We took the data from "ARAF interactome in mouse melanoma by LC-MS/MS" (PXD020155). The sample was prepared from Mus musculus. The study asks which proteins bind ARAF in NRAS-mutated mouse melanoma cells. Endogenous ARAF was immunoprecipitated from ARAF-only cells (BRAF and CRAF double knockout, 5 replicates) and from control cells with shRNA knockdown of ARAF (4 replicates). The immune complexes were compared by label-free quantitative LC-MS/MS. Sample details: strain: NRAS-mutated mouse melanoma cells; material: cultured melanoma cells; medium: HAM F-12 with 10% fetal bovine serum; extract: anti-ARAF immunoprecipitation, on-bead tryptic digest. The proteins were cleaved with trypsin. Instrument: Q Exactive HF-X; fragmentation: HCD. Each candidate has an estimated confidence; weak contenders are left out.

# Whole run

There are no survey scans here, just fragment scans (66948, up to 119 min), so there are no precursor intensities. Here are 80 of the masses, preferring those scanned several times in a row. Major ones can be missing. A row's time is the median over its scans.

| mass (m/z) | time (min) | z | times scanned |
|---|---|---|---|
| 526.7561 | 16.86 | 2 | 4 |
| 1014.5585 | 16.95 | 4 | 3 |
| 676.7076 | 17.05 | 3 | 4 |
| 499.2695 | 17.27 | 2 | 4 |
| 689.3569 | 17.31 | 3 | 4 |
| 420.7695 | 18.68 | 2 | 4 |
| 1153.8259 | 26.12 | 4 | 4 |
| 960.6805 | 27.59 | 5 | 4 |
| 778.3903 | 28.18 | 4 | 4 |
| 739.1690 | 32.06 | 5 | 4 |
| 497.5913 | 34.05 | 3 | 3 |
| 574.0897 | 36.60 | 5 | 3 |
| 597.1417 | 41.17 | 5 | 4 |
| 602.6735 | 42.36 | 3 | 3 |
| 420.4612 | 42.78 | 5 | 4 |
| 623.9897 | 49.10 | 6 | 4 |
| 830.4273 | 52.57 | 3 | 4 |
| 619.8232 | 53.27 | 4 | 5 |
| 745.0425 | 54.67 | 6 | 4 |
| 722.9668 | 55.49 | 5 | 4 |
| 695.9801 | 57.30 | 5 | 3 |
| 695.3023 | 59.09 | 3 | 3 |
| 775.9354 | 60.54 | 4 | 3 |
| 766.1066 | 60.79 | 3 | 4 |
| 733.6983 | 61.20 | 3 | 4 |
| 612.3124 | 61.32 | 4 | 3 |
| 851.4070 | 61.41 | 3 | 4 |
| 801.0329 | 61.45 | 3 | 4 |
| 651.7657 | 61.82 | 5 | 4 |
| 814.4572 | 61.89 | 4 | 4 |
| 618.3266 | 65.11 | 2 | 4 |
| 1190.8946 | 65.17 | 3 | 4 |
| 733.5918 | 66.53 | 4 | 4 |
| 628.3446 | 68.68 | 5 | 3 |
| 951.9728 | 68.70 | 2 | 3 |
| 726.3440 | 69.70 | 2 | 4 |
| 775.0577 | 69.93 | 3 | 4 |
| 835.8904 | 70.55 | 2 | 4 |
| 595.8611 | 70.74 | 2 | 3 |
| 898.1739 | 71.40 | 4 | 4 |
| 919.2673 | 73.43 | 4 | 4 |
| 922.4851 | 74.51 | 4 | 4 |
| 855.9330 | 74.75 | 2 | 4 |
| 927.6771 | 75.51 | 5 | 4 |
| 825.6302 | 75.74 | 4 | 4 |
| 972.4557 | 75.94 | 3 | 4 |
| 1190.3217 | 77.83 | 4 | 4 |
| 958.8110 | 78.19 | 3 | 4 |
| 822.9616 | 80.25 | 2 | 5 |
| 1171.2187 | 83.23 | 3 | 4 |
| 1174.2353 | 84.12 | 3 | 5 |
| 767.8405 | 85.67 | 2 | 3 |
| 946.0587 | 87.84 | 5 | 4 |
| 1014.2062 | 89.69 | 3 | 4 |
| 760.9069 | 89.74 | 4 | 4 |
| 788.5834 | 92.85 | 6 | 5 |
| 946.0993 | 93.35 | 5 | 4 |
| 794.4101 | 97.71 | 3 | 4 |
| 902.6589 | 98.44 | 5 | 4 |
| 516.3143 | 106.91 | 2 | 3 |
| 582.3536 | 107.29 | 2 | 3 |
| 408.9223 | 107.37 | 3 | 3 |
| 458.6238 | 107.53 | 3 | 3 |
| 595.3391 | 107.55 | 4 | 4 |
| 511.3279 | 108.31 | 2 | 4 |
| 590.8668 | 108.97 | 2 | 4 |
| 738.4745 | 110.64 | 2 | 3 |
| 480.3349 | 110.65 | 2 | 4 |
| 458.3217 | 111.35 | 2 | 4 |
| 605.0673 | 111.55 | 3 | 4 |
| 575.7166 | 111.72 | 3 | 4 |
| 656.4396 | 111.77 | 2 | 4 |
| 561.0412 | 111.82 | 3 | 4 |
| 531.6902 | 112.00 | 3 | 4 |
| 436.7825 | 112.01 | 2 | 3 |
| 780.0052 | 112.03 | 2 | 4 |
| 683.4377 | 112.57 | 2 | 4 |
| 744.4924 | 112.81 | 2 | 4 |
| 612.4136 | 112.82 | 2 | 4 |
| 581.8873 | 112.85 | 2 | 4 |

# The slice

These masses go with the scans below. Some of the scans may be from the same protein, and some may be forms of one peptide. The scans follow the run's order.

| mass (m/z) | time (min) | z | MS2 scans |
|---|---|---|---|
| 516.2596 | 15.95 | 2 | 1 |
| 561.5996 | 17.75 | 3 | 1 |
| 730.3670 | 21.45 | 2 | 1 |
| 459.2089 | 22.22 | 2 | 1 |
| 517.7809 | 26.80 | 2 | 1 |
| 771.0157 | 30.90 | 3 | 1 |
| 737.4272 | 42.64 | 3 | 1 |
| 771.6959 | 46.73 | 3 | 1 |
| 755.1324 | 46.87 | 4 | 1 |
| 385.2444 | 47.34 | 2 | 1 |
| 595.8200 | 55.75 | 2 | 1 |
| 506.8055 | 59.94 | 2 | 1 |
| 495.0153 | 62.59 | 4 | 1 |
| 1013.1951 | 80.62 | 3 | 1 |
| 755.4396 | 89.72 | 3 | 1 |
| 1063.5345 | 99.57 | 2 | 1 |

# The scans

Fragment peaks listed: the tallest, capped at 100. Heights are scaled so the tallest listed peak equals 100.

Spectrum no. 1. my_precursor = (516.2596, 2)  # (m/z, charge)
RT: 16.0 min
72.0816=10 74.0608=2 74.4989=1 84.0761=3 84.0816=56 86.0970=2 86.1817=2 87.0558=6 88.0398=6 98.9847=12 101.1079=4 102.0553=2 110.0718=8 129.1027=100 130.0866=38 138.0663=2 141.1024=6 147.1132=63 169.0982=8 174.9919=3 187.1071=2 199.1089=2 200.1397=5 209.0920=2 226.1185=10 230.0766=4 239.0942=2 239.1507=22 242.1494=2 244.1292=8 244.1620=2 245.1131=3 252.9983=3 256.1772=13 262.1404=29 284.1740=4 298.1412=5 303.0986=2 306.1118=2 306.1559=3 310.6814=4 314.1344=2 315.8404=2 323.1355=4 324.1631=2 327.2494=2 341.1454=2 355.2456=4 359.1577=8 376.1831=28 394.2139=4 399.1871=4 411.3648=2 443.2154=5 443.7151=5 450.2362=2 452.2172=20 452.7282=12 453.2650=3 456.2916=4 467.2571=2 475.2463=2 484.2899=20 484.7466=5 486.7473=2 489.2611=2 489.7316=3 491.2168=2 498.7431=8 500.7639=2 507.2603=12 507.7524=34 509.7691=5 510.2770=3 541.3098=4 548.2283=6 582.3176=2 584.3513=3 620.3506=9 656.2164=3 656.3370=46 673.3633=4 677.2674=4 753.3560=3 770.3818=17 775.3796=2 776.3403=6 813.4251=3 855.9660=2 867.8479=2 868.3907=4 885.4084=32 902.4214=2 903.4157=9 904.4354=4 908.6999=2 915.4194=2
Possible identities:
- VRVEGDNDK (99%)
Peak assignments: 147.1132 y1 | 262.1404 y2 | 376.1831 y3 | 548.2283 y5 | 776.3403 y7 | 256.1772 b2 | 355.2456 b3 | 484.2899 b4 | 541.3098 b5 | 656.3370 b6 | 770.3818 b7 | 885.4084 b8 | 129.1027 y1-18 | 130.0866 y1-17 | 244.1292 y2-18 | 245.1131 y2-17 | 359.1577 y3-17 | 915.4194 y8-17 | 239.1507 b2-17 | 467.2571 b4-17 | 753.3560 b7-17 | 327.2494 a3 | 456.2916 a4 | 507.2603 precursor-18^2 | 507.7524 precursor-17^2 | 230.0766 internal DN | 72.0816 immonium V | 84.0816 immonium K-17 | 87.0558 immonium N | 88.0398 immonium D | 101.1079 immonium K | 102.0553 immonium E

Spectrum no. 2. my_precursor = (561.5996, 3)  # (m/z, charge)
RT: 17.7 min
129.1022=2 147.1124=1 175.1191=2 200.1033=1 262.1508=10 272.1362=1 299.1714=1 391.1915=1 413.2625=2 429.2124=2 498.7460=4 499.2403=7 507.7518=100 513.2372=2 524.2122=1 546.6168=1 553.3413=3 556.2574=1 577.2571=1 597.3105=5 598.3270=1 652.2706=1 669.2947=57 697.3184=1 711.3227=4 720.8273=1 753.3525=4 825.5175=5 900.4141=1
Possible identities:
- AGPGDRDPPSRGEESR (90%)
Peak assignments: 175.1191 y1 | 262.1508 y2 | 391.1915 y3 | 577.2571 y5 | 507.7518 y9^2 | 669.2947 b7 | 711.3227 b14^2 | 900.4141 y8-17 | 498.7460 y9-18^2 | 499.2403 y9-17^2 | 556.2574 y10-18^2 | 720.8273 y13-17^2 | 652.2706 b7-17 | 272.1362 internal DR

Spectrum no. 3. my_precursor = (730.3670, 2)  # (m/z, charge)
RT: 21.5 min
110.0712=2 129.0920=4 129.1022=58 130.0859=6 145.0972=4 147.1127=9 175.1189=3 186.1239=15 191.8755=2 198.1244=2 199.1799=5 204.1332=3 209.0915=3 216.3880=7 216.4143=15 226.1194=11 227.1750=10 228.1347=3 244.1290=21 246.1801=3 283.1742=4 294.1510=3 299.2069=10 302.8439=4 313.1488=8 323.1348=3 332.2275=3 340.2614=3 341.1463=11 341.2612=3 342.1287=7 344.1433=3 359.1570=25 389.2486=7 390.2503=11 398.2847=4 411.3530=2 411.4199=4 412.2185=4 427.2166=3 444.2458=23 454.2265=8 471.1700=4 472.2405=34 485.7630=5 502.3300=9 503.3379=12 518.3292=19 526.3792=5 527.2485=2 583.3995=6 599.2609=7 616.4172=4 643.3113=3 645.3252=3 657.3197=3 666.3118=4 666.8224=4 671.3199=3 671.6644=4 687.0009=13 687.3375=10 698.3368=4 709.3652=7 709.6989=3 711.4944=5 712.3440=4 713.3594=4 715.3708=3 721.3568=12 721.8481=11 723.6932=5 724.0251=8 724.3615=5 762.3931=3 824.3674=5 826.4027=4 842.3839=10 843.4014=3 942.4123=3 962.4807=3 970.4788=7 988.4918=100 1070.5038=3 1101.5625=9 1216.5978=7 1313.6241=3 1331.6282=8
Possible identities:
- KDDIPEEDKGSVK (99%)
Peak assignments: 147.1127 y1 | 246.1801 y2 | 518.3292 y5 | 762.3931 y7 | 988.4918 y9 | 1101.5625 y10 | 1216.5978 y11 | 1331.6282 y12 | 666.3118 y12^2 | 244.1290 b2 | 359.1570 b3 | 472.2405 b4 | 698.3368 b6 | 942.4123 b8 | 1070.5038 b9 | 1313.6241 b12 | 657.3197 b12^2 | 129.1022 y1-18 | 130.0859 y1-17 | 970.4788 y9-18 | 226.1194 b2-18 | 341.1463 b3-18 | 342.1287 b3-17 | 454.2265 b4-18 | 527.2485 b9-17^2 | 599.2609 b11-17^2 | 444.2458 a4 | 721.3568 precursor-18^2 | 721.8481 precursor-17^2 | 186.1239 internal KG | 344.1433 internal DDI | 471.1700 internal PEED

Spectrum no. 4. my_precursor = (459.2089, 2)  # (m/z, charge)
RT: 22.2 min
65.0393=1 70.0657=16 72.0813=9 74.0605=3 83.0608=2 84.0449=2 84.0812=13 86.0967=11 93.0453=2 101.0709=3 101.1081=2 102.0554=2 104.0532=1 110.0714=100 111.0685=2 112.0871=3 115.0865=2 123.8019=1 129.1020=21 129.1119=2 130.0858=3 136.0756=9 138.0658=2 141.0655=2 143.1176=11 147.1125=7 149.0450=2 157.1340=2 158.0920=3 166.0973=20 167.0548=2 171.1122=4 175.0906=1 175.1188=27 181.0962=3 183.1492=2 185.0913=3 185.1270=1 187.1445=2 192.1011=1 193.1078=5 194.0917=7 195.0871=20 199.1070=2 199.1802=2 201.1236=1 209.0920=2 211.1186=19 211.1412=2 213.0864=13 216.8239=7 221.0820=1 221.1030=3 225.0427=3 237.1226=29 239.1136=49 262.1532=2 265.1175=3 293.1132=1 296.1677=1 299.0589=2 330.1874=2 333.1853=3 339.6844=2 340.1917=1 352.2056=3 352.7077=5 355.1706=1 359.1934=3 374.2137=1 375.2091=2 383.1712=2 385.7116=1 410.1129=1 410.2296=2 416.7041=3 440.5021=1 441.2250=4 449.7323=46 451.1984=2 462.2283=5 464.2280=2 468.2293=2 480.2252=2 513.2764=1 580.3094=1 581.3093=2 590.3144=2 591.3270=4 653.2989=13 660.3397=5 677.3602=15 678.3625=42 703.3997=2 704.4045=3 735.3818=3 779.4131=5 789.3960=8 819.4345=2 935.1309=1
Possible identities:
- TYGGSYGGR (65%)
Peak assignments: 175.1188 y1 | 653.2989 y7 | 265.1175 b2 | 158.0920 y1-17 | 74.0605 a1 | 237.1226 a2 | 112.0871 immonium R-17 | 129.1119 immonium R | 136.0756 immonium Y

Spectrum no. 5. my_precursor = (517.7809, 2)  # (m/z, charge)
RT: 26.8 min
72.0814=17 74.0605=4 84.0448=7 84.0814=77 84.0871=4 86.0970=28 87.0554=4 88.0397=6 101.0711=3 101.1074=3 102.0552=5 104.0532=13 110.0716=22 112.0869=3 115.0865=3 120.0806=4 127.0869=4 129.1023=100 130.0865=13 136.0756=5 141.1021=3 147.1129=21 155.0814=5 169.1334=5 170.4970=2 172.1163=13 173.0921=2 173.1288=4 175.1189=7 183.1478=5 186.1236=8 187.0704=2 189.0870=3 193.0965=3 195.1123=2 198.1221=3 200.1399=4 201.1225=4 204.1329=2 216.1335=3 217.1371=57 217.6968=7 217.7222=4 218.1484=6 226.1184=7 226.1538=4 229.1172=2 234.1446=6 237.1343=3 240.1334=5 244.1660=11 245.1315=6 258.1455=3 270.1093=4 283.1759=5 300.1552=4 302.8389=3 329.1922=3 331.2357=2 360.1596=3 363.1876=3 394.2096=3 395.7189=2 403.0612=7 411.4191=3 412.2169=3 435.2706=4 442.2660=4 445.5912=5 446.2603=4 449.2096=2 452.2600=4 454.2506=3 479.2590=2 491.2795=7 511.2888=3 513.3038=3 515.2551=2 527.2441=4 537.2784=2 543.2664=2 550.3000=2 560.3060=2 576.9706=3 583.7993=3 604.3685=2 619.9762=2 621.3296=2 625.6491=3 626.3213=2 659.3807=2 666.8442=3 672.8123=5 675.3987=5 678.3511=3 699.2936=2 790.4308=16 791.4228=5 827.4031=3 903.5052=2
Possible identities:
- MIDAIKESK (99%)
Peak assignments: 147.1129 y1 | 234.1446 y2 | 363.1876 y3 | 491.2795 y4 | 604.3685 y5 | 675.3987 y6 | 790.4308 y7 | 395.7189 y7^2 | 452.2600 y8^2 | 245.1315 b2 | 360.1596 b3 | 129.1023 y1-18 | 130.0865 y1-17 | 216.1335 y2-18 | 217.1371 a2 | 300.1552 internal IDA | 442.2660 internal AIKE | 84.0448 immonium E-18 | 84.0814 immonium K-17 | 86.0970 immonium L/I | 88.0397 immonium D | 101.1074 immonium K | 102.0552 immonium E | 104.0532 immonium M

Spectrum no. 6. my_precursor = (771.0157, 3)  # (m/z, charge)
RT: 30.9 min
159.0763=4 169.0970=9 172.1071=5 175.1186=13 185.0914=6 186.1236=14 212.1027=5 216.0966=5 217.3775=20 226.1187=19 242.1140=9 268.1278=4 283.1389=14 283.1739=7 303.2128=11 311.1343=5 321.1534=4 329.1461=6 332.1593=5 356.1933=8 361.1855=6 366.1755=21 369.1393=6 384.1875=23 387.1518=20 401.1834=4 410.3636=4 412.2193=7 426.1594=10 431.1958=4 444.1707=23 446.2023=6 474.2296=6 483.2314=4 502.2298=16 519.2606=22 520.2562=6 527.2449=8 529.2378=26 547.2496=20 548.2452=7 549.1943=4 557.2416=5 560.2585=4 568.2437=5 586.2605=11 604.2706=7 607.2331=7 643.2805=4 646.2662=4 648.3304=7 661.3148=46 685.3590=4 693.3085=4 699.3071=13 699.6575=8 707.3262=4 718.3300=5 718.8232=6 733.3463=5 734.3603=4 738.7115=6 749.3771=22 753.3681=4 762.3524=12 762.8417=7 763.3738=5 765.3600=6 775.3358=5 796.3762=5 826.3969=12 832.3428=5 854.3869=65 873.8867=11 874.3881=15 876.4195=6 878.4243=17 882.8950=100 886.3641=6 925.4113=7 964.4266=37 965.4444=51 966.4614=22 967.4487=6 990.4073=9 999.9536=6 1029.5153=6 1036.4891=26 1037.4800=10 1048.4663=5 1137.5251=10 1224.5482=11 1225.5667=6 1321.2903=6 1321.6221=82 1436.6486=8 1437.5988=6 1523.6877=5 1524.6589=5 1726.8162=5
Possible identities:
- TGGPAYGPSSDPSTASETESEKR (99%)
Peak assignments: 175.1186 y1 | 303.2128 y2 | 648.3304 y5 | 749.3771 y6 | 878.4243 y7 | 965.4444 y8 | 483.2314 y8^2 | 1036.4891 y9 | 1137.5251 y10 | 1321.6221 y12 | 661.3148 y12^2 | 1436.6486 y13 | 718.8232 y13^2 | 1523.6877 y14 | 762.3524 y14^2 | 854.3869 y16^2 | 882.8950 y17^2 | 964.4266 y18^2 | 999.9536 y19^2 | 1048.4663 y20^2 | 159.0763 b2 | 216.0966 b3 | 384.1875 b5 | 547.2496 b6 | 604.2706 b7 | 990.4073 b11 | 431.1958 y7-17^2 | 474.2296 y8-18^2 | 873.8867 y17-18^2 | 874.3881 y17-17^2 | 366.1755 b5-18 | 529.2378 b6-18 | 586.2605 b7-18 | 356.1933 a5 | 169.0970 internal PA | 185.0914 internal PS | 212.1027 internal GGP | 226.1187 internal GPA | 242.1140 internal GPS | 283.1389 internal GGPA | 329.1461 internal GPSS | 332.1593 internal PAY | 387.1518 internal PSSD

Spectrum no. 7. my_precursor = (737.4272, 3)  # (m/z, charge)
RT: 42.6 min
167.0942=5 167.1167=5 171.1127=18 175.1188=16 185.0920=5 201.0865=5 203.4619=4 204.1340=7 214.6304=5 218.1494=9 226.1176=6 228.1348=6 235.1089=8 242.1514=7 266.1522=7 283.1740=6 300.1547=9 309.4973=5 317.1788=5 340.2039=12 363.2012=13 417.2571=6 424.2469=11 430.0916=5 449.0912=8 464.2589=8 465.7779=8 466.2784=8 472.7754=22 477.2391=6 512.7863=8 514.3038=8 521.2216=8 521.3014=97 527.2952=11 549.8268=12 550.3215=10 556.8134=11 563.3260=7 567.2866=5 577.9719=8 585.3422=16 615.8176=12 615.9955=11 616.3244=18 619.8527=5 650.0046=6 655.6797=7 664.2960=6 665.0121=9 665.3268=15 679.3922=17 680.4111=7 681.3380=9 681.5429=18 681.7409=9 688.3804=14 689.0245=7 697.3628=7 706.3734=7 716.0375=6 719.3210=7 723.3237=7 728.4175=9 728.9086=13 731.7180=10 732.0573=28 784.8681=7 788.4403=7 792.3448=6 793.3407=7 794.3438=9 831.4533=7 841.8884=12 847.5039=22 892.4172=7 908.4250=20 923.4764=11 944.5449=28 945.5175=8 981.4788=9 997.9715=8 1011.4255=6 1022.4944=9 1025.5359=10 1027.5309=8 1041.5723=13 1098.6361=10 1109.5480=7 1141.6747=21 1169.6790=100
Possible identities:
- AAVGPARLPPPAAPPPAPPPGRR (90%)
Peak assignments: 175.1188 y1 | 679.3922 y6 | 340.2039 y6^2 | 847.5039 y8 | 424.2469 y8^2 | 944.5449 y9 | 472.7754 y9^2 | 521.3014 y10^2 | 556.8134 y11^2 | 242.1514 b3 | 417.2571 b9^2 | 465.7779 b10^2 | 514.3038 b11^2 | 1098.6361 b12 | 549.8268 b12^2 | 1169.6790 b13 | 585.3422 b13^2 | 464.2589 y9-17^2 | 512.7863 y10-17^2 | 226.1176 internal GPA | 228.1348 internal AVG | 266.1522 internal PPA | 363.2012 internal PPPA | 466.2784 b10^2 iso1

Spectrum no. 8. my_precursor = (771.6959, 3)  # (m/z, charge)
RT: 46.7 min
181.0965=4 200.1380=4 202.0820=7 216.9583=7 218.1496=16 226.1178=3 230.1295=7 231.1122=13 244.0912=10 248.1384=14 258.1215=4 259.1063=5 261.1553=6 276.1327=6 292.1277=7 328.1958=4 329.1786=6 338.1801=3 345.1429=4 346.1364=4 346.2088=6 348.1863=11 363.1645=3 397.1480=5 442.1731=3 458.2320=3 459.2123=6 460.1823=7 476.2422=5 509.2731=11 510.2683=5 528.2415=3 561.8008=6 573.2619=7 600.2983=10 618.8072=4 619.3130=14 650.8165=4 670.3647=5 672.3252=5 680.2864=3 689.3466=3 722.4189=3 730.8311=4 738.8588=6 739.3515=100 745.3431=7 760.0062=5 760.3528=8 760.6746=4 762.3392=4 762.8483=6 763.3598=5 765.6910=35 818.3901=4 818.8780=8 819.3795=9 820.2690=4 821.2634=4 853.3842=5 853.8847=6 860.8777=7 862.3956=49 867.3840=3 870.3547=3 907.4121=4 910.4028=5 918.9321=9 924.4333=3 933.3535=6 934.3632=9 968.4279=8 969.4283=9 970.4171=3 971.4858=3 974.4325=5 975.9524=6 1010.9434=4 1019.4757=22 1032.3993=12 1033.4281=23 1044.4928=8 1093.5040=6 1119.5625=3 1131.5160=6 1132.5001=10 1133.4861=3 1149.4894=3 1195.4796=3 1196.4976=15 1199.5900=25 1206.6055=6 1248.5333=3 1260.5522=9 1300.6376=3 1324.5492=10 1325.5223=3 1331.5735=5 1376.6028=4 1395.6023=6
Possible identities:
- QFSNISFSRDSPEENVQSNK (99%)
Peak assignments: 261.1553 y2 | 348.1863 y3 | 476.2422 y4 | 689.3466 y6 | 818.3901 y7 | 1044.4928 y9 | 1131.5160 y10 | 745.3431 y13^2 | 818.8780 y14^2 | 862.3956 y15^2 | 918.9321 y16^2 | 975.9524 y17^2 | 1019.4757 y18^2 | 276.1327 b2 | 363.1645 b3 | 458.2320 y4-18 | 459.2123 y4-17 | 672.3252 y6-17 | 853.3842 y15-18^2 | 853.8847 y15-17^2 | 1010.9434 y18-17^2 | 258.1215 b2-18 | 259.1063 b2-17 | 346.1364 b3-17 | 460.1823 b4-17 | 573.2619 b5-17 | 860.8777 b15-18^2 | 910.4028 b16-18^2 | 974.4325 b17-18^2 | 248.1384 a2 | 765.6910 precursor-18^3 | 202.0820 internal SN | 244.0912 internal EN | 819.3795 y14^2 iso1

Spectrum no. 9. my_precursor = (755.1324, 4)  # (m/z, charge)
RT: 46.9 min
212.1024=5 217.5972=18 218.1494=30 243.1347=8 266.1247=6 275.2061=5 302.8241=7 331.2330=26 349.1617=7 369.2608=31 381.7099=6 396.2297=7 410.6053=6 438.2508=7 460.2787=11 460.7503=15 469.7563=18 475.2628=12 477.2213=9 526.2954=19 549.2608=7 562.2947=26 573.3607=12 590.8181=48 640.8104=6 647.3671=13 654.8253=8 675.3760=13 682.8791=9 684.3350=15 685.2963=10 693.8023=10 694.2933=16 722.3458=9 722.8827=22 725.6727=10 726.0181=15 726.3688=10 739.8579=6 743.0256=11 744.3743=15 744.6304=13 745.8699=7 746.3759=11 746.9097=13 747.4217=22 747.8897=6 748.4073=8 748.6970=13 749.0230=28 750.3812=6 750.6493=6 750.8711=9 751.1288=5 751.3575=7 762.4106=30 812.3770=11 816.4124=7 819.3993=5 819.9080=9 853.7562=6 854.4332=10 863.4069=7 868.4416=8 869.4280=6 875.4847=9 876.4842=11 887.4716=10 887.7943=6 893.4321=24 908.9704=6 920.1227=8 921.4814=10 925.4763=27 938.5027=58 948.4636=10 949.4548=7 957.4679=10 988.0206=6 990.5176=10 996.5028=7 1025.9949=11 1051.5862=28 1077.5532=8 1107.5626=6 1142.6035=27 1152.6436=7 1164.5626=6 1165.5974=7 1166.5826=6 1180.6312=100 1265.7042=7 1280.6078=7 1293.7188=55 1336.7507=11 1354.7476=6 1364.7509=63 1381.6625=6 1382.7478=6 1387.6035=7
Possible identities: not identified

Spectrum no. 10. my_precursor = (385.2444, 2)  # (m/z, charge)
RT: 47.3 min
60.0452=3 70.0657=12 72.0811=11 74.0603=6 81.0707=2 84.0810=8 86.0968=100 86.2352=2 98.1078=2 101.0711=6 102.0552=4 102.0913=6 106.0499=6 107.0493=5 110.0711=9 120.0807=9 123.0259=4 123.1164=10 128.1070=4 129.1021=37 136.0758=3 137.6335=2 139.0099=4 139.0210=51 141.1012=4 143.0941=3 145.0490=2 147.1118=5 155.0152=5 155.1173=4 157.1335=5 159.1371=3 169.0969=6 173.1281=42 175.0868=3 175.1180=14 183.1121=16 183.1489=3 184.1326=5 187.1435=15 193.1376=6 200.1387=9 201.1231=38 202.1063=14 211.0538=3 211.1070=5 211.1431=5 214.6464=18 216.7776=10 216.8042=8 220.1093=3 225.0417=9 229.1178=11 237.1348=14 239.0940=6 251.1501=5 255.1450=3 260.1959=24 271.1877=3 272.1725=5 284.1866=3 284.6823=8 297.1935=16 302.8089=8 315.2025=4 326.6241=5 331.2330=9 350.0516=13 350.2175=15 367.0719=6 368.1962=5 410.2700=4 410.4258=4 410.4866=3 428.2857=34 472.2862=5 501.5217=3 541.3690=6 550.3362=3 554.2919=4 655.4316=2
Possible identities:
- DILPAIK (95%)
Peak assignments: 147.1118 y1 | 260.1959 y2 | 331.2330 y3 | 428.2857 y4 | 214.6464 y4^2 | 541.3690 y5 | 271.1877 y5^2 | 229.1178 b2 | 129.1021 y1-18 | 211.1070 b2-18 | 201.1231 a2 | 70.0657 immonium P | 84.0810 immonium K-17 | 86.0968 immonium L/I

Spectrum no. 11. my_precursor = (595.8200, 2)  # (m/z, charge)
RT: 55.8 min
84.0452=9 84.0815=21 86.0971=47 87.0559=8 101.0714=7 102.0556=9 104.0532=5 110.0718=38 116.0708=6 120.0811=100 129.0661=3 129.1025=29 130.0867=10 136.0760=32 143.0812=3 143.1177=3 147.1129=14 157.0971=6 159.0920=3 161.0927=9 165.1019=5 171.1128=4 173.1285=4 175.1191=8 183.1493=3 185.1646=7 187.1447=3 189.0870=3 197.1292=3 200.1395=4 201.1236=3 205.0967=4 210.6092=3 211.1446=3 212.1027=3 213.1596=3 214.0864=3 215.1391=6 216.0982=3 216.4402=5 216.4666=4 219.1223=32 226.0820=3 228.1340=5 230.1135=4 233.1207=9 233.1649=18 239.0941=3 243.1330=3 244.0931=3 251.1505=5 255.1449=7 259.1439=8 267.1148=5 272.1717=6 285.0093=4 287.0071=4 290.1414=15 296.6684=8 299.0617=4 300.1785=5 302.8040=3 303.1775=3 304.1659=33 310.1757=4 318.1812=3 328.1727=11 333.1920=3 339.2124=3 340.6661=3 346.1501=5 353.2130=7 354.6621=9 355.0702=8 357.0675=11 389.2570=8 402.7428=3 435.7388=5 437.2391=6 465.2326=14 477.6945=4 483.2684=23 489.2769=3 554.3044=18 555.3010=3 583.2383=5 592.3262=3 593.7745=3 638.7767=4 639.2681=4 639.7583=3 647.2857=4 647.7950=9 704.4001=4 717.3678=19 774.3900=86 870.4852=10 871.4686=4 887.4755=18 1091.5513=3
Possible identities:
- VGFIGYAPNPR (99%)
Peak assignments: 175.1191 y1 | 272.1717 y2 | 483.2684 y4 | 554.3044 y5 | 717.3678 y6 | 774.3900 y7 | 887.4755 y8 | 157.0971 b2 | 304.1659 b3 | 255.1449 y2-17 | 129.1025 a2 | 143.1177 internal IG-28 | 171.1128 internal IG | 205.0967 internal GF | 212.1027 internal PN | 318.1812 internal GFI | 86.0971 immonium L/I | 87.0559 immonium N | 120.0811 immonium F | 136.0760 immonium Y

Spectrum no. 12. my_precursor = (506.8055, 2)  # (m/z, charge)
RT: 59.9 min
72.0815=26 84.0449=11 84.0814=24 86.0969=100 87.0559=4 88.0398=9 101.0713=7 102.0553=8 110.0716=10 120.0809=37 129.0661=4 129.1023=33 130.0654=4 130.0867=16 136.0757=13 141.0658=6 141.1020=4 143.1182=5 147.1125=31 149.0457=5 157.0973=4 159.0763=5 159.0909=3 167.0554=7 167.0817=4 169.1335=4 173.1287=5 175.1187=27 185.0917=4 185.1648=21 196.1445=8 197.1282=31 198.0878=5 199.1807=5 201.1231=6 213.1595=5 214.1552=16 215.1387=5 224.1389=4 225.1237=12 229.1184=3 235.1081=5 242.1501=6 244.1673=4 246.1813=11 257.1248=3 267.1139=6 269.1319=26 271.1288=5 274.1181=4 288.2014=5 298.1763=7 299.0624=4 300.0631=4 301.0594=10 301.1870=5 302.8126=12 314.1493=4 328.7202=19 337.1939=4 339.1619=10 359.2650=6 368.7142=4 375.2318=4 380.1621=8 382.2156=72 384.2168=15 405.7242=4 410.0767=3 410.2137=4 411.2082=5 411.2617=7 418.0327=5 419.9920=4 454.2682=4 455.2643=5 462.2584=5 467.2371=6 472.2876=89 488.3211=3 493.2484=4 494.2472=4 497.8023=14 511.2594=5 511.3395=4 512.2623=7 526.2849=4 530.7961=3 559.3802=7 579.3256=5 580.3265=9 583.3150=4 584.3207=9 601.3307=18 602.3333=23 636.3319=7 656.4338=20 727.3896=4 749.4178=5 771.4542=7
Possible identities:
- QLDPSLLVK (99%)
Peak assignments: 147.1125 y1 | 246.1813 y2 | 359.2650 y3 | 559.3802 y5 | 656.4338 y6 | 328.7202 y6^2 | 771.4542 y7 | 242.1501 b2 | 129.1023 y1-18 | 130.0867 y1-17 | 224.1389 b2-18 | 225.1237 b2-17 | 339.1619 b3-18 | 636.3319 b6-18 | 749.4178 b7-18 | 101.0713 a1 | 214.1552 a2 | 497.8023 precursor-18^2 | 298.1763 internal PSL | 411.2617 internal PSLL | 72.0815 immonium V | 84.0449 immonium Q-17 | 84.0814 immonium K-17 | 86.0969 immonium L/I | 88.0398 immonium D

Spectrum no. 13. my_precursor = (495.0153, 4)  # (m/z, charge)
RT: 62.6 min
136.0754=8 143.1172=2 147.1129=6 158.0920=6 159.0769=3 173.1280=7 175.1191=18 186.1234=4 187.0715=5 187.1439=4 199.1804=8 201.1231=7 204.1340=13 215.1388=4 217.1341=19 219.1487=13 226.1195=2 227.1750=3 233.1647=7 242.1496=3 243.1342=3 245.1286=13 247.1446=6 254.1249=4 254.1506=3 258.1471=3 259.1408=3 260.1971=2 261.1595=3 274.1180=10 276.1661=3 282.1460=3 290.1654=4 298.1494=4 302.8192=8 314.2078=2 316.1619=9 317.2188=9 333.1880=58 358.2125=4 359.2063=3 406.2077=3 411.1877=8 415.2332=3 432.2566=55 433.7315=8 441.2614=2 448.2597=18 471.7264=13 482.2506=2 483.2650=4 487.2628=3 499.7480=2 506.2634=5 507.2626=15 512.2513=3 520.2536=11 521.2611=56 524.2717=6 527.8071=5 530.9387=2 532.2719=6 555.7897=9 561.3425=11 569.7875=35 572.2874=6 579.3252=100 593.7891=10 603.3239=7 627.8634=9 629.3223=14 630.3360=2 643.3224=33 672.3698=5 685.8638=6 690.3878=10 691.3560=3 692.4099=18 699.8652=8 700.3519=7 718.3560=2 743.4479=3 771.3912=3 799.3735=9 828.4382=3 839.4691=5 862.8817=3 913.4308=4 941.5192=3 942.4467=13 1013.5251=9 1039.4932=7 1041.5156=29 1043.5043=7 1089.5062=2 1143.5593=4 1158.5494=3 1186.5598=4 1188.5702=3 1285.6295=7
Possible identities:
- KNPREEGMVPFIFVGTR (99%)
Peak assignments: 175.1191 y1 | 276.1661 y2 | 333.1880 y3 | 432.2566 y4 | 579.3252 y5 | 290.1654 y5^2 | 692.4099 y6 | 406.2077 b7^2 | 942.4467 b8 | 471.7264 b8^2 | 1041.5156 b9 | 521.2611 b9^2 | 569.7875 b10^2 | 1285.6295 b11 | 643.3224 b11^2 | 699.8652 b12^2 | 158.0920 y1-17 | 259.1408 y2-17 | 316.1619 y3-17 | 415.2332 y4-17 | 603.3239 y11-18^2 | 226.1195 b2-17 | 512.2513 b9-18^2 | 691.3560 b12-17^2 | 1013.5251 a9 | 159.0769 internal GT | 187.0715 internal EG | 217.1341 internal PF-28 | 219.1487 internal FV-28 | 233.1647 internal FI-28 | 245.1286 internal PF | 247.1446 internal FV | 258.1471 internal VGT | 261.1595 internal FI | 358.2125 internal PFI

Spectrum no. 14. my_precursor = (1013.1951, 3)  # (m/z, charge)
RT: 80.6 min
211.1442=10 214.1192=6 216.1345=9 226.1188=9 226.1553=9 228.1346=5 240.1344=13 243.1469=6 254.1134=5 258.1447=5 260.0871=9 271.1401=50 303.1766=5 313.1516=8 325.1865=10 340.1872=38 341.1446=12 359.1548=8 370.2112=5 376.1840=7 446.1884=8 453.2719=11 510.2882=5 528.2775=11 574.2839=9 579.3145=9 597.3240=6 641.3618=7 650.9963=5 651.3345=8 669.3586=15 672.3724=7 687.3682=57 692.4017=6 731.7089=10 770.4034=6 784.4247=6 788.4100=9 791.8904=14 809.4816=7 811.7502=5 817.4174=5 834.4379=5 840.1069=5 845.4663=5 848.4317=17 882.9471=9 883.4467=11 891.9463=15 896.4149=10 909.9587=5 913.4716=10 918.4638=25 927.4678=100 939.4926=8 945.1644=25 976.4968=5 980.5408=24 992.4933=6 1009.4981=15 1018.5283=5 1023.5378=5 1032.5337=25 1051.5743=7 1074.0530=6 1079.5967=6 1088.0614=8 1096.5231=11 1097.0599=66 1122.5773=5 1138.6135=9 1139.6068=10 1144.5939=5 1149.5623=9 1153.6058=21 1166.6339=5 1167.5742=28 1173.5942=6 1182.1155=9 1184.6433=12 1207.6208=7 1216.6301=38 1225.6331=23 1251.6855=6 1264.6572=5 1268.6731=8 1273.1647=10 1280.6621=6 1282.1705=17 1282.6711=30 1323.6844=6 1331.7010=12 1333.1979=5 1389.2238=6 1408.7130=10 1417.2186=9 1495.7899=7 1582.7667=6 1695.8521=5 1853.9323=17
Possible identities:
- GDSVSKLPKGPSENGELSAPLELGSLVNGVS (99%)
Peak assignments: 376.1840 y4 | 845.4663 y9 | 1184.6433 y12 | 260.0871 b3 | 359.1548 b4 | 446.1884 b5 | 574.2839 b6 | 687.3682 b7 | 784.4247 b8 | 1153.6058 b12 | 1282.6711 b13 | 1582.7667 b16 | 791.8904 b16^2 | 1695.8521 b17 | 848.4317 b17^2 | 891.9463 b18^2 | 1853.9323 b19 | 927.4678 b19^2 | 1032.5337 b21^2 | 1097.0599 b22^2 | 1182.1155 b24^2 | 1225.6331 b25^2 | 1282.1705 b26^2 | 1331.7010 b27^2 | 1417.2186 b29^2 | 1166.6339 y12-18 | 1167.5742 y24-17^2 | 341.1446 b4-18 | 669.3586 b7-18 | 1264.6572 b13-18 | 882.9471 b18-18^2 | 883.4467 b18-17^2 | 918.4638 b19-18^2 | 1023.5378 b21-18^2 | 1088.0614 b22-18^2 | 1144.5939 b23-18^2 | 1173.5942 b24-17^2 | 1216.6301 b25-18^2 | 1273.1647 b26-18^2 | 1408.7130 b29-17^2 | 211.1442 internal LP | 214.1192 internal VN | 216.1345 internal SK | 226.1553 internal PK | 240.1344 internal LGS-18 | 258.1447 internal LGS | 271.1401 internal VNG | 340.1872 internal PLE | 370.2112 internal KGPS | 453.2719 internal PLEL | 597.3240 internal PLELGS

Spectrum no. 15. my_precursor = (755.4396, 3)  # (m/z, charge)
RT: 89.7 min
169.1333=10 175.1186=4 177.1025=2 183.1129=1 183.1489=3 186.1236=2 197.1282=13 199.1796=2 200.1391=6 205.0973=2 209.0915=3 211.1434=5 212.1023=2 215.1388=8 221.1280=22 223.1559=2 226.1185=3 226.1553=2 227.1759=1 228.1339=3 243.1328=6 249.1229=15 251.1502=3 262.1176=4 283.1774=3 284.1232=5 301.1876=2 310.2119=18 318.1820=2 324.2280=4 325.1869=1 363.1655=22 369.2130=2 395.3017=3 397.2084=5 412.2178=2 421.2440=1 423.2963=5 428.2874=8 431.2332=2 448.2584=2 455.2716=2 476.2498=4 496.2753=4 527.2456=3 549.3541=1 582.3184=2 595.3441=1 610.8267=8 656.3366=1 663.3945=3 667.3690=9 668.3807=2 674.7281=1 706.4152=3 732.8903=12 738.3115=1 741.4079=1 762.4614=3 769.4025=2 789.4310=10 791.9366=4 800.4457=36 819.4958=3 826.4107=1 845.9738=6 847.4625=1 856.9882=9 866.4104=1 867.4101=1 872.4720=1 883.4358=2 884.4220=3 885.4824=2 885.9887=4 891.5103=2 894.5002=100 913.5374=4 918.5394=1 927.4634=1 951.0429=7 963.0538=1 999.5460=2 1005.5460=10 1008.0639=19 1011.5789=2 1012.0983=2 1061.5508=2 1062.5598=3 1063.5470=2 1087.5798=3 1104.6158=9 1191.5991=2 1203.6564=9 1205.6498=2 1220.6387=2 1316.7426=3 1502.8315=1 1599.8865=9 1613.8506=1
Possible identities:
- LEPVLLPGEIVVNEVNFVRK (99%)
Peak assignments: 549.3541 y4 | 663.3945 y5 | 891.5103 y7 | 1005.5460 y8 | 1104.6158 y9 | 1316.7426 y11 | 1599.8865 y14 | 800.4457 y14^2 | 856.9882 y15^2 | 913.5374 y16^2 | 963.0538 y17^2 | 1011.5789 y18^2 | 674.7281 y18^3 | 243.1328 b2 | 762.4614 b7 | 819.4958 b8 | 1502.8315 b14 | 1087.5798 y9-17 | 791.9366 y14-17^2 | 421.2440 b4-18 | 215.1388 a2 | 284.1232 internal PGE | 310.2119 internal PVL | 324.2280 internal LLP | 397.2084 internal LPGE | 423.2963 internal PVLL | 496.2753 internal PGEIV | 595.3441 internal PGEIVV

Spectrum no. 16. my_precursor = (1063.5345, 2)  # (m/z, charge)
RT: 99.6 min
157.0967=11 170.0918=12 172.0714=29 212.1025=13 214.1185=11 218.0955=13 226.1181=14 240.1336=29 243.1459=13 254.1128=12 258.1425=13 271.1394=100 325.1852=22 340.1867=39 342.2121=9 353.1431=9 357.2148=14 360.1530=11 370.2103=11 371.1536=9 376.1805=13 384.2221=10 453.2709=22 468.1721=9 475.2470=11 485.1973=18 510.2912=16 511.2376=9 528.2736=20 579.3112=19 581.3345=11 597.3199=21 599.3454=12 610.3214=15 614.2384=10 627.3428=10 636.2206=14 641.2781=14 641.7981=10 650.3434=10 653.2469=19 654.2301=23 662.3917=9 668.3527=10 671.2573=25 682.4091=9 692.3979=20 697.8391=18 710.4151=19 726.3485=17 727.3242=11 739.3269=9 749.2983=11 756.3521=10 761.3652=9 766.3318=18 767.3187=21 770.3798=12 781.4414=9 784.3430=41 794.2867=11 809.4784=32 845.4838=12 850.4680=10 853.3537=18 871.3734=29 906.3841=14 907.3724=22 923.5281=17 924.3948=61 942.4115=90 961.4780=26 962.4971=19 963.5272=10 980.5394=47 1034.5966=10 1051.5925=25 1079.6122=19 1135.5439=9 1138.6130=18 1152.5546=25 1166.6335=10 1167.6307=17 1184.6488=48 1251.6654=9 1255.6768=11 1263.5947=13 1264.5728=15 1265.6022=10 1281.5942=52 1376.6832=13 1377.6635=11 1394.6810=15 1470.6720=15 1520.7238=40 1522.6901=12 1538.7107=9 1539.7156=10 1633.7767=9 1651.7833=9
Against scan 14, the neutral mass is about 911.51 Da lighter. The peaks in common include that scan's y4, y9 and y12. Shifted by that mass: that scan's b13 to 371.1536 (b4 here), b16 to 671.2573 (b7 here), b17 to 784.3430 (b8 here), b19 to 942.4115 (b10 here).
Possible identities:
- GPSENGELSAPLELGSLVNGVS (99%)
Peak assignments: 376.1805 y4 | 475.2470 y5 | 845.4838 y9 | 1184.6488 y12 | 1255.6768 y13 | 371.1536 b4 | 485.1973 b5 | 671.2573 b7 | 784.3430 b8 | 871.3734 b9 | 942.4115 b10 | 1152.5546 b12 | 1281.5942 b13 | 1394.6810 b14 | 1538.7107 b16 | 1651.7833 b17 | 1166.6335 y12-18 | 1167.6307 y12-17 | 353.1431 b4-18 | 468.1721 b5-17 | 653.2469 b7-18 | 654.2301 b7-17 | 766.3318 b8-18 | 767.3187 b8-17 | 853.3537 b9-18 | 924.3948 b10-18 | 1135.5439 b12-17 | 1263.5947 b13-18 | 1264.5728 b13-17 | 1376.6832 b14-18 | 1377.6635 b14-17 | 1520.7238 b16-18 | 1633.7767 b17-18 | 214.1185 a3 | 756.3521 a8 | 157.0967 internal GV | 172.0714 internal NG | 240.1336 internal LGS-18 | 258.1425 internal LGS | 271.1394 internal VNG | 340.1867 internal PLE | 384.2221 internal LVNG | 453.2709 internal PLEL | 510.2912 internal PLELG | 597.3199 internal PLELGS | 614.2384 internal PSENGE | 1539.7156 b16 iso1

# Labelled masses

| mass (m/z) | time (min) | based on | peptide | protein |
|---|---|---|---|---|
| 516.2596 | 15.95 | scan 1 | VRVEGDNDK | Fxr2 |
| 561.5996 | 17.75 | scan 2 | AGPGDRDPPSRGEESR | Fxr2 |
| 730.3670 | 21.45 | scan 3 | KDDIPEEDKGSVK | Frg1 |
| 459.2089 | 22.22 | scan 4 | TYGGSYGGR (uncertain) | Fxr2, if the peptide is right |
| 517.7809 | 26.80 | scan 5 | MIDAIKESK | Supt16h |
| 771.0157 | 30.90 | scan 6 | TGGPAYGPSSDPSTASETESEKR | Fxr2 |
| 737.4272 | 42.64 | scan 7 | AAVGPARLPPPAAPPPAPPPGRR | Fxr2 |
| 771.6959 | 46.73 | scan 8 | QFSNISFSRDSPEENVQSNK | Tnrc6a |
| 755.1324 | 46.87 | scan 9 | unknown | - |
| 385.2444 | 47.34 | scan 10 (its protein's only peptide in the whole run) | DILPAIK | Trpc5os (rests on one peptide) |
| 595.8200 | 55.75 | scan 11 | VGFIGYAPNPR | Pan2 |
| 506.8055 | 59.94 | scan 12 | QLDPSLLVK | Tnrc6a |
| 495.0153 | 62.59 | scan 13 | KNPREEGMVPFIFVGTR | Fxr2 |
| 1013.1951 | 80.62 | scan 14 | GDSVSKLPKGPSENGELSAPLELGSLVNGVS | Fxr2 |
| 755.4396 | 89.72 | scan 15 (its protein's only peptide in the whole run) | LEPVLLPGEIVVNEVNFVRK | Mtmr10 (rests on one peptide) |
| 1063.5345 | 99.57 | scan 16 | GPSENGELSAPLELGSLVNGVS | Fxr2 |

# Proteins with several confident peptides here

- Scans 1, 2, 6, 7, 13, 14 and 16: 7 peptides of FMR1 autosomal homolog 2 (Fxr2, A0A991EKZ2). These scans cover residues 28-50, 401-426, 515-537, 543-558 and 719-749 of its 749 residues. Scan 4 may belong here too.
- Scans 8 and 12: 2 peptides of Trinucleotide repeat-containing gene 6A protein (Tnrc6a, Q3UHK8). These scans cover residues 1192-1211 and 1395-1403 of its 1896 residues.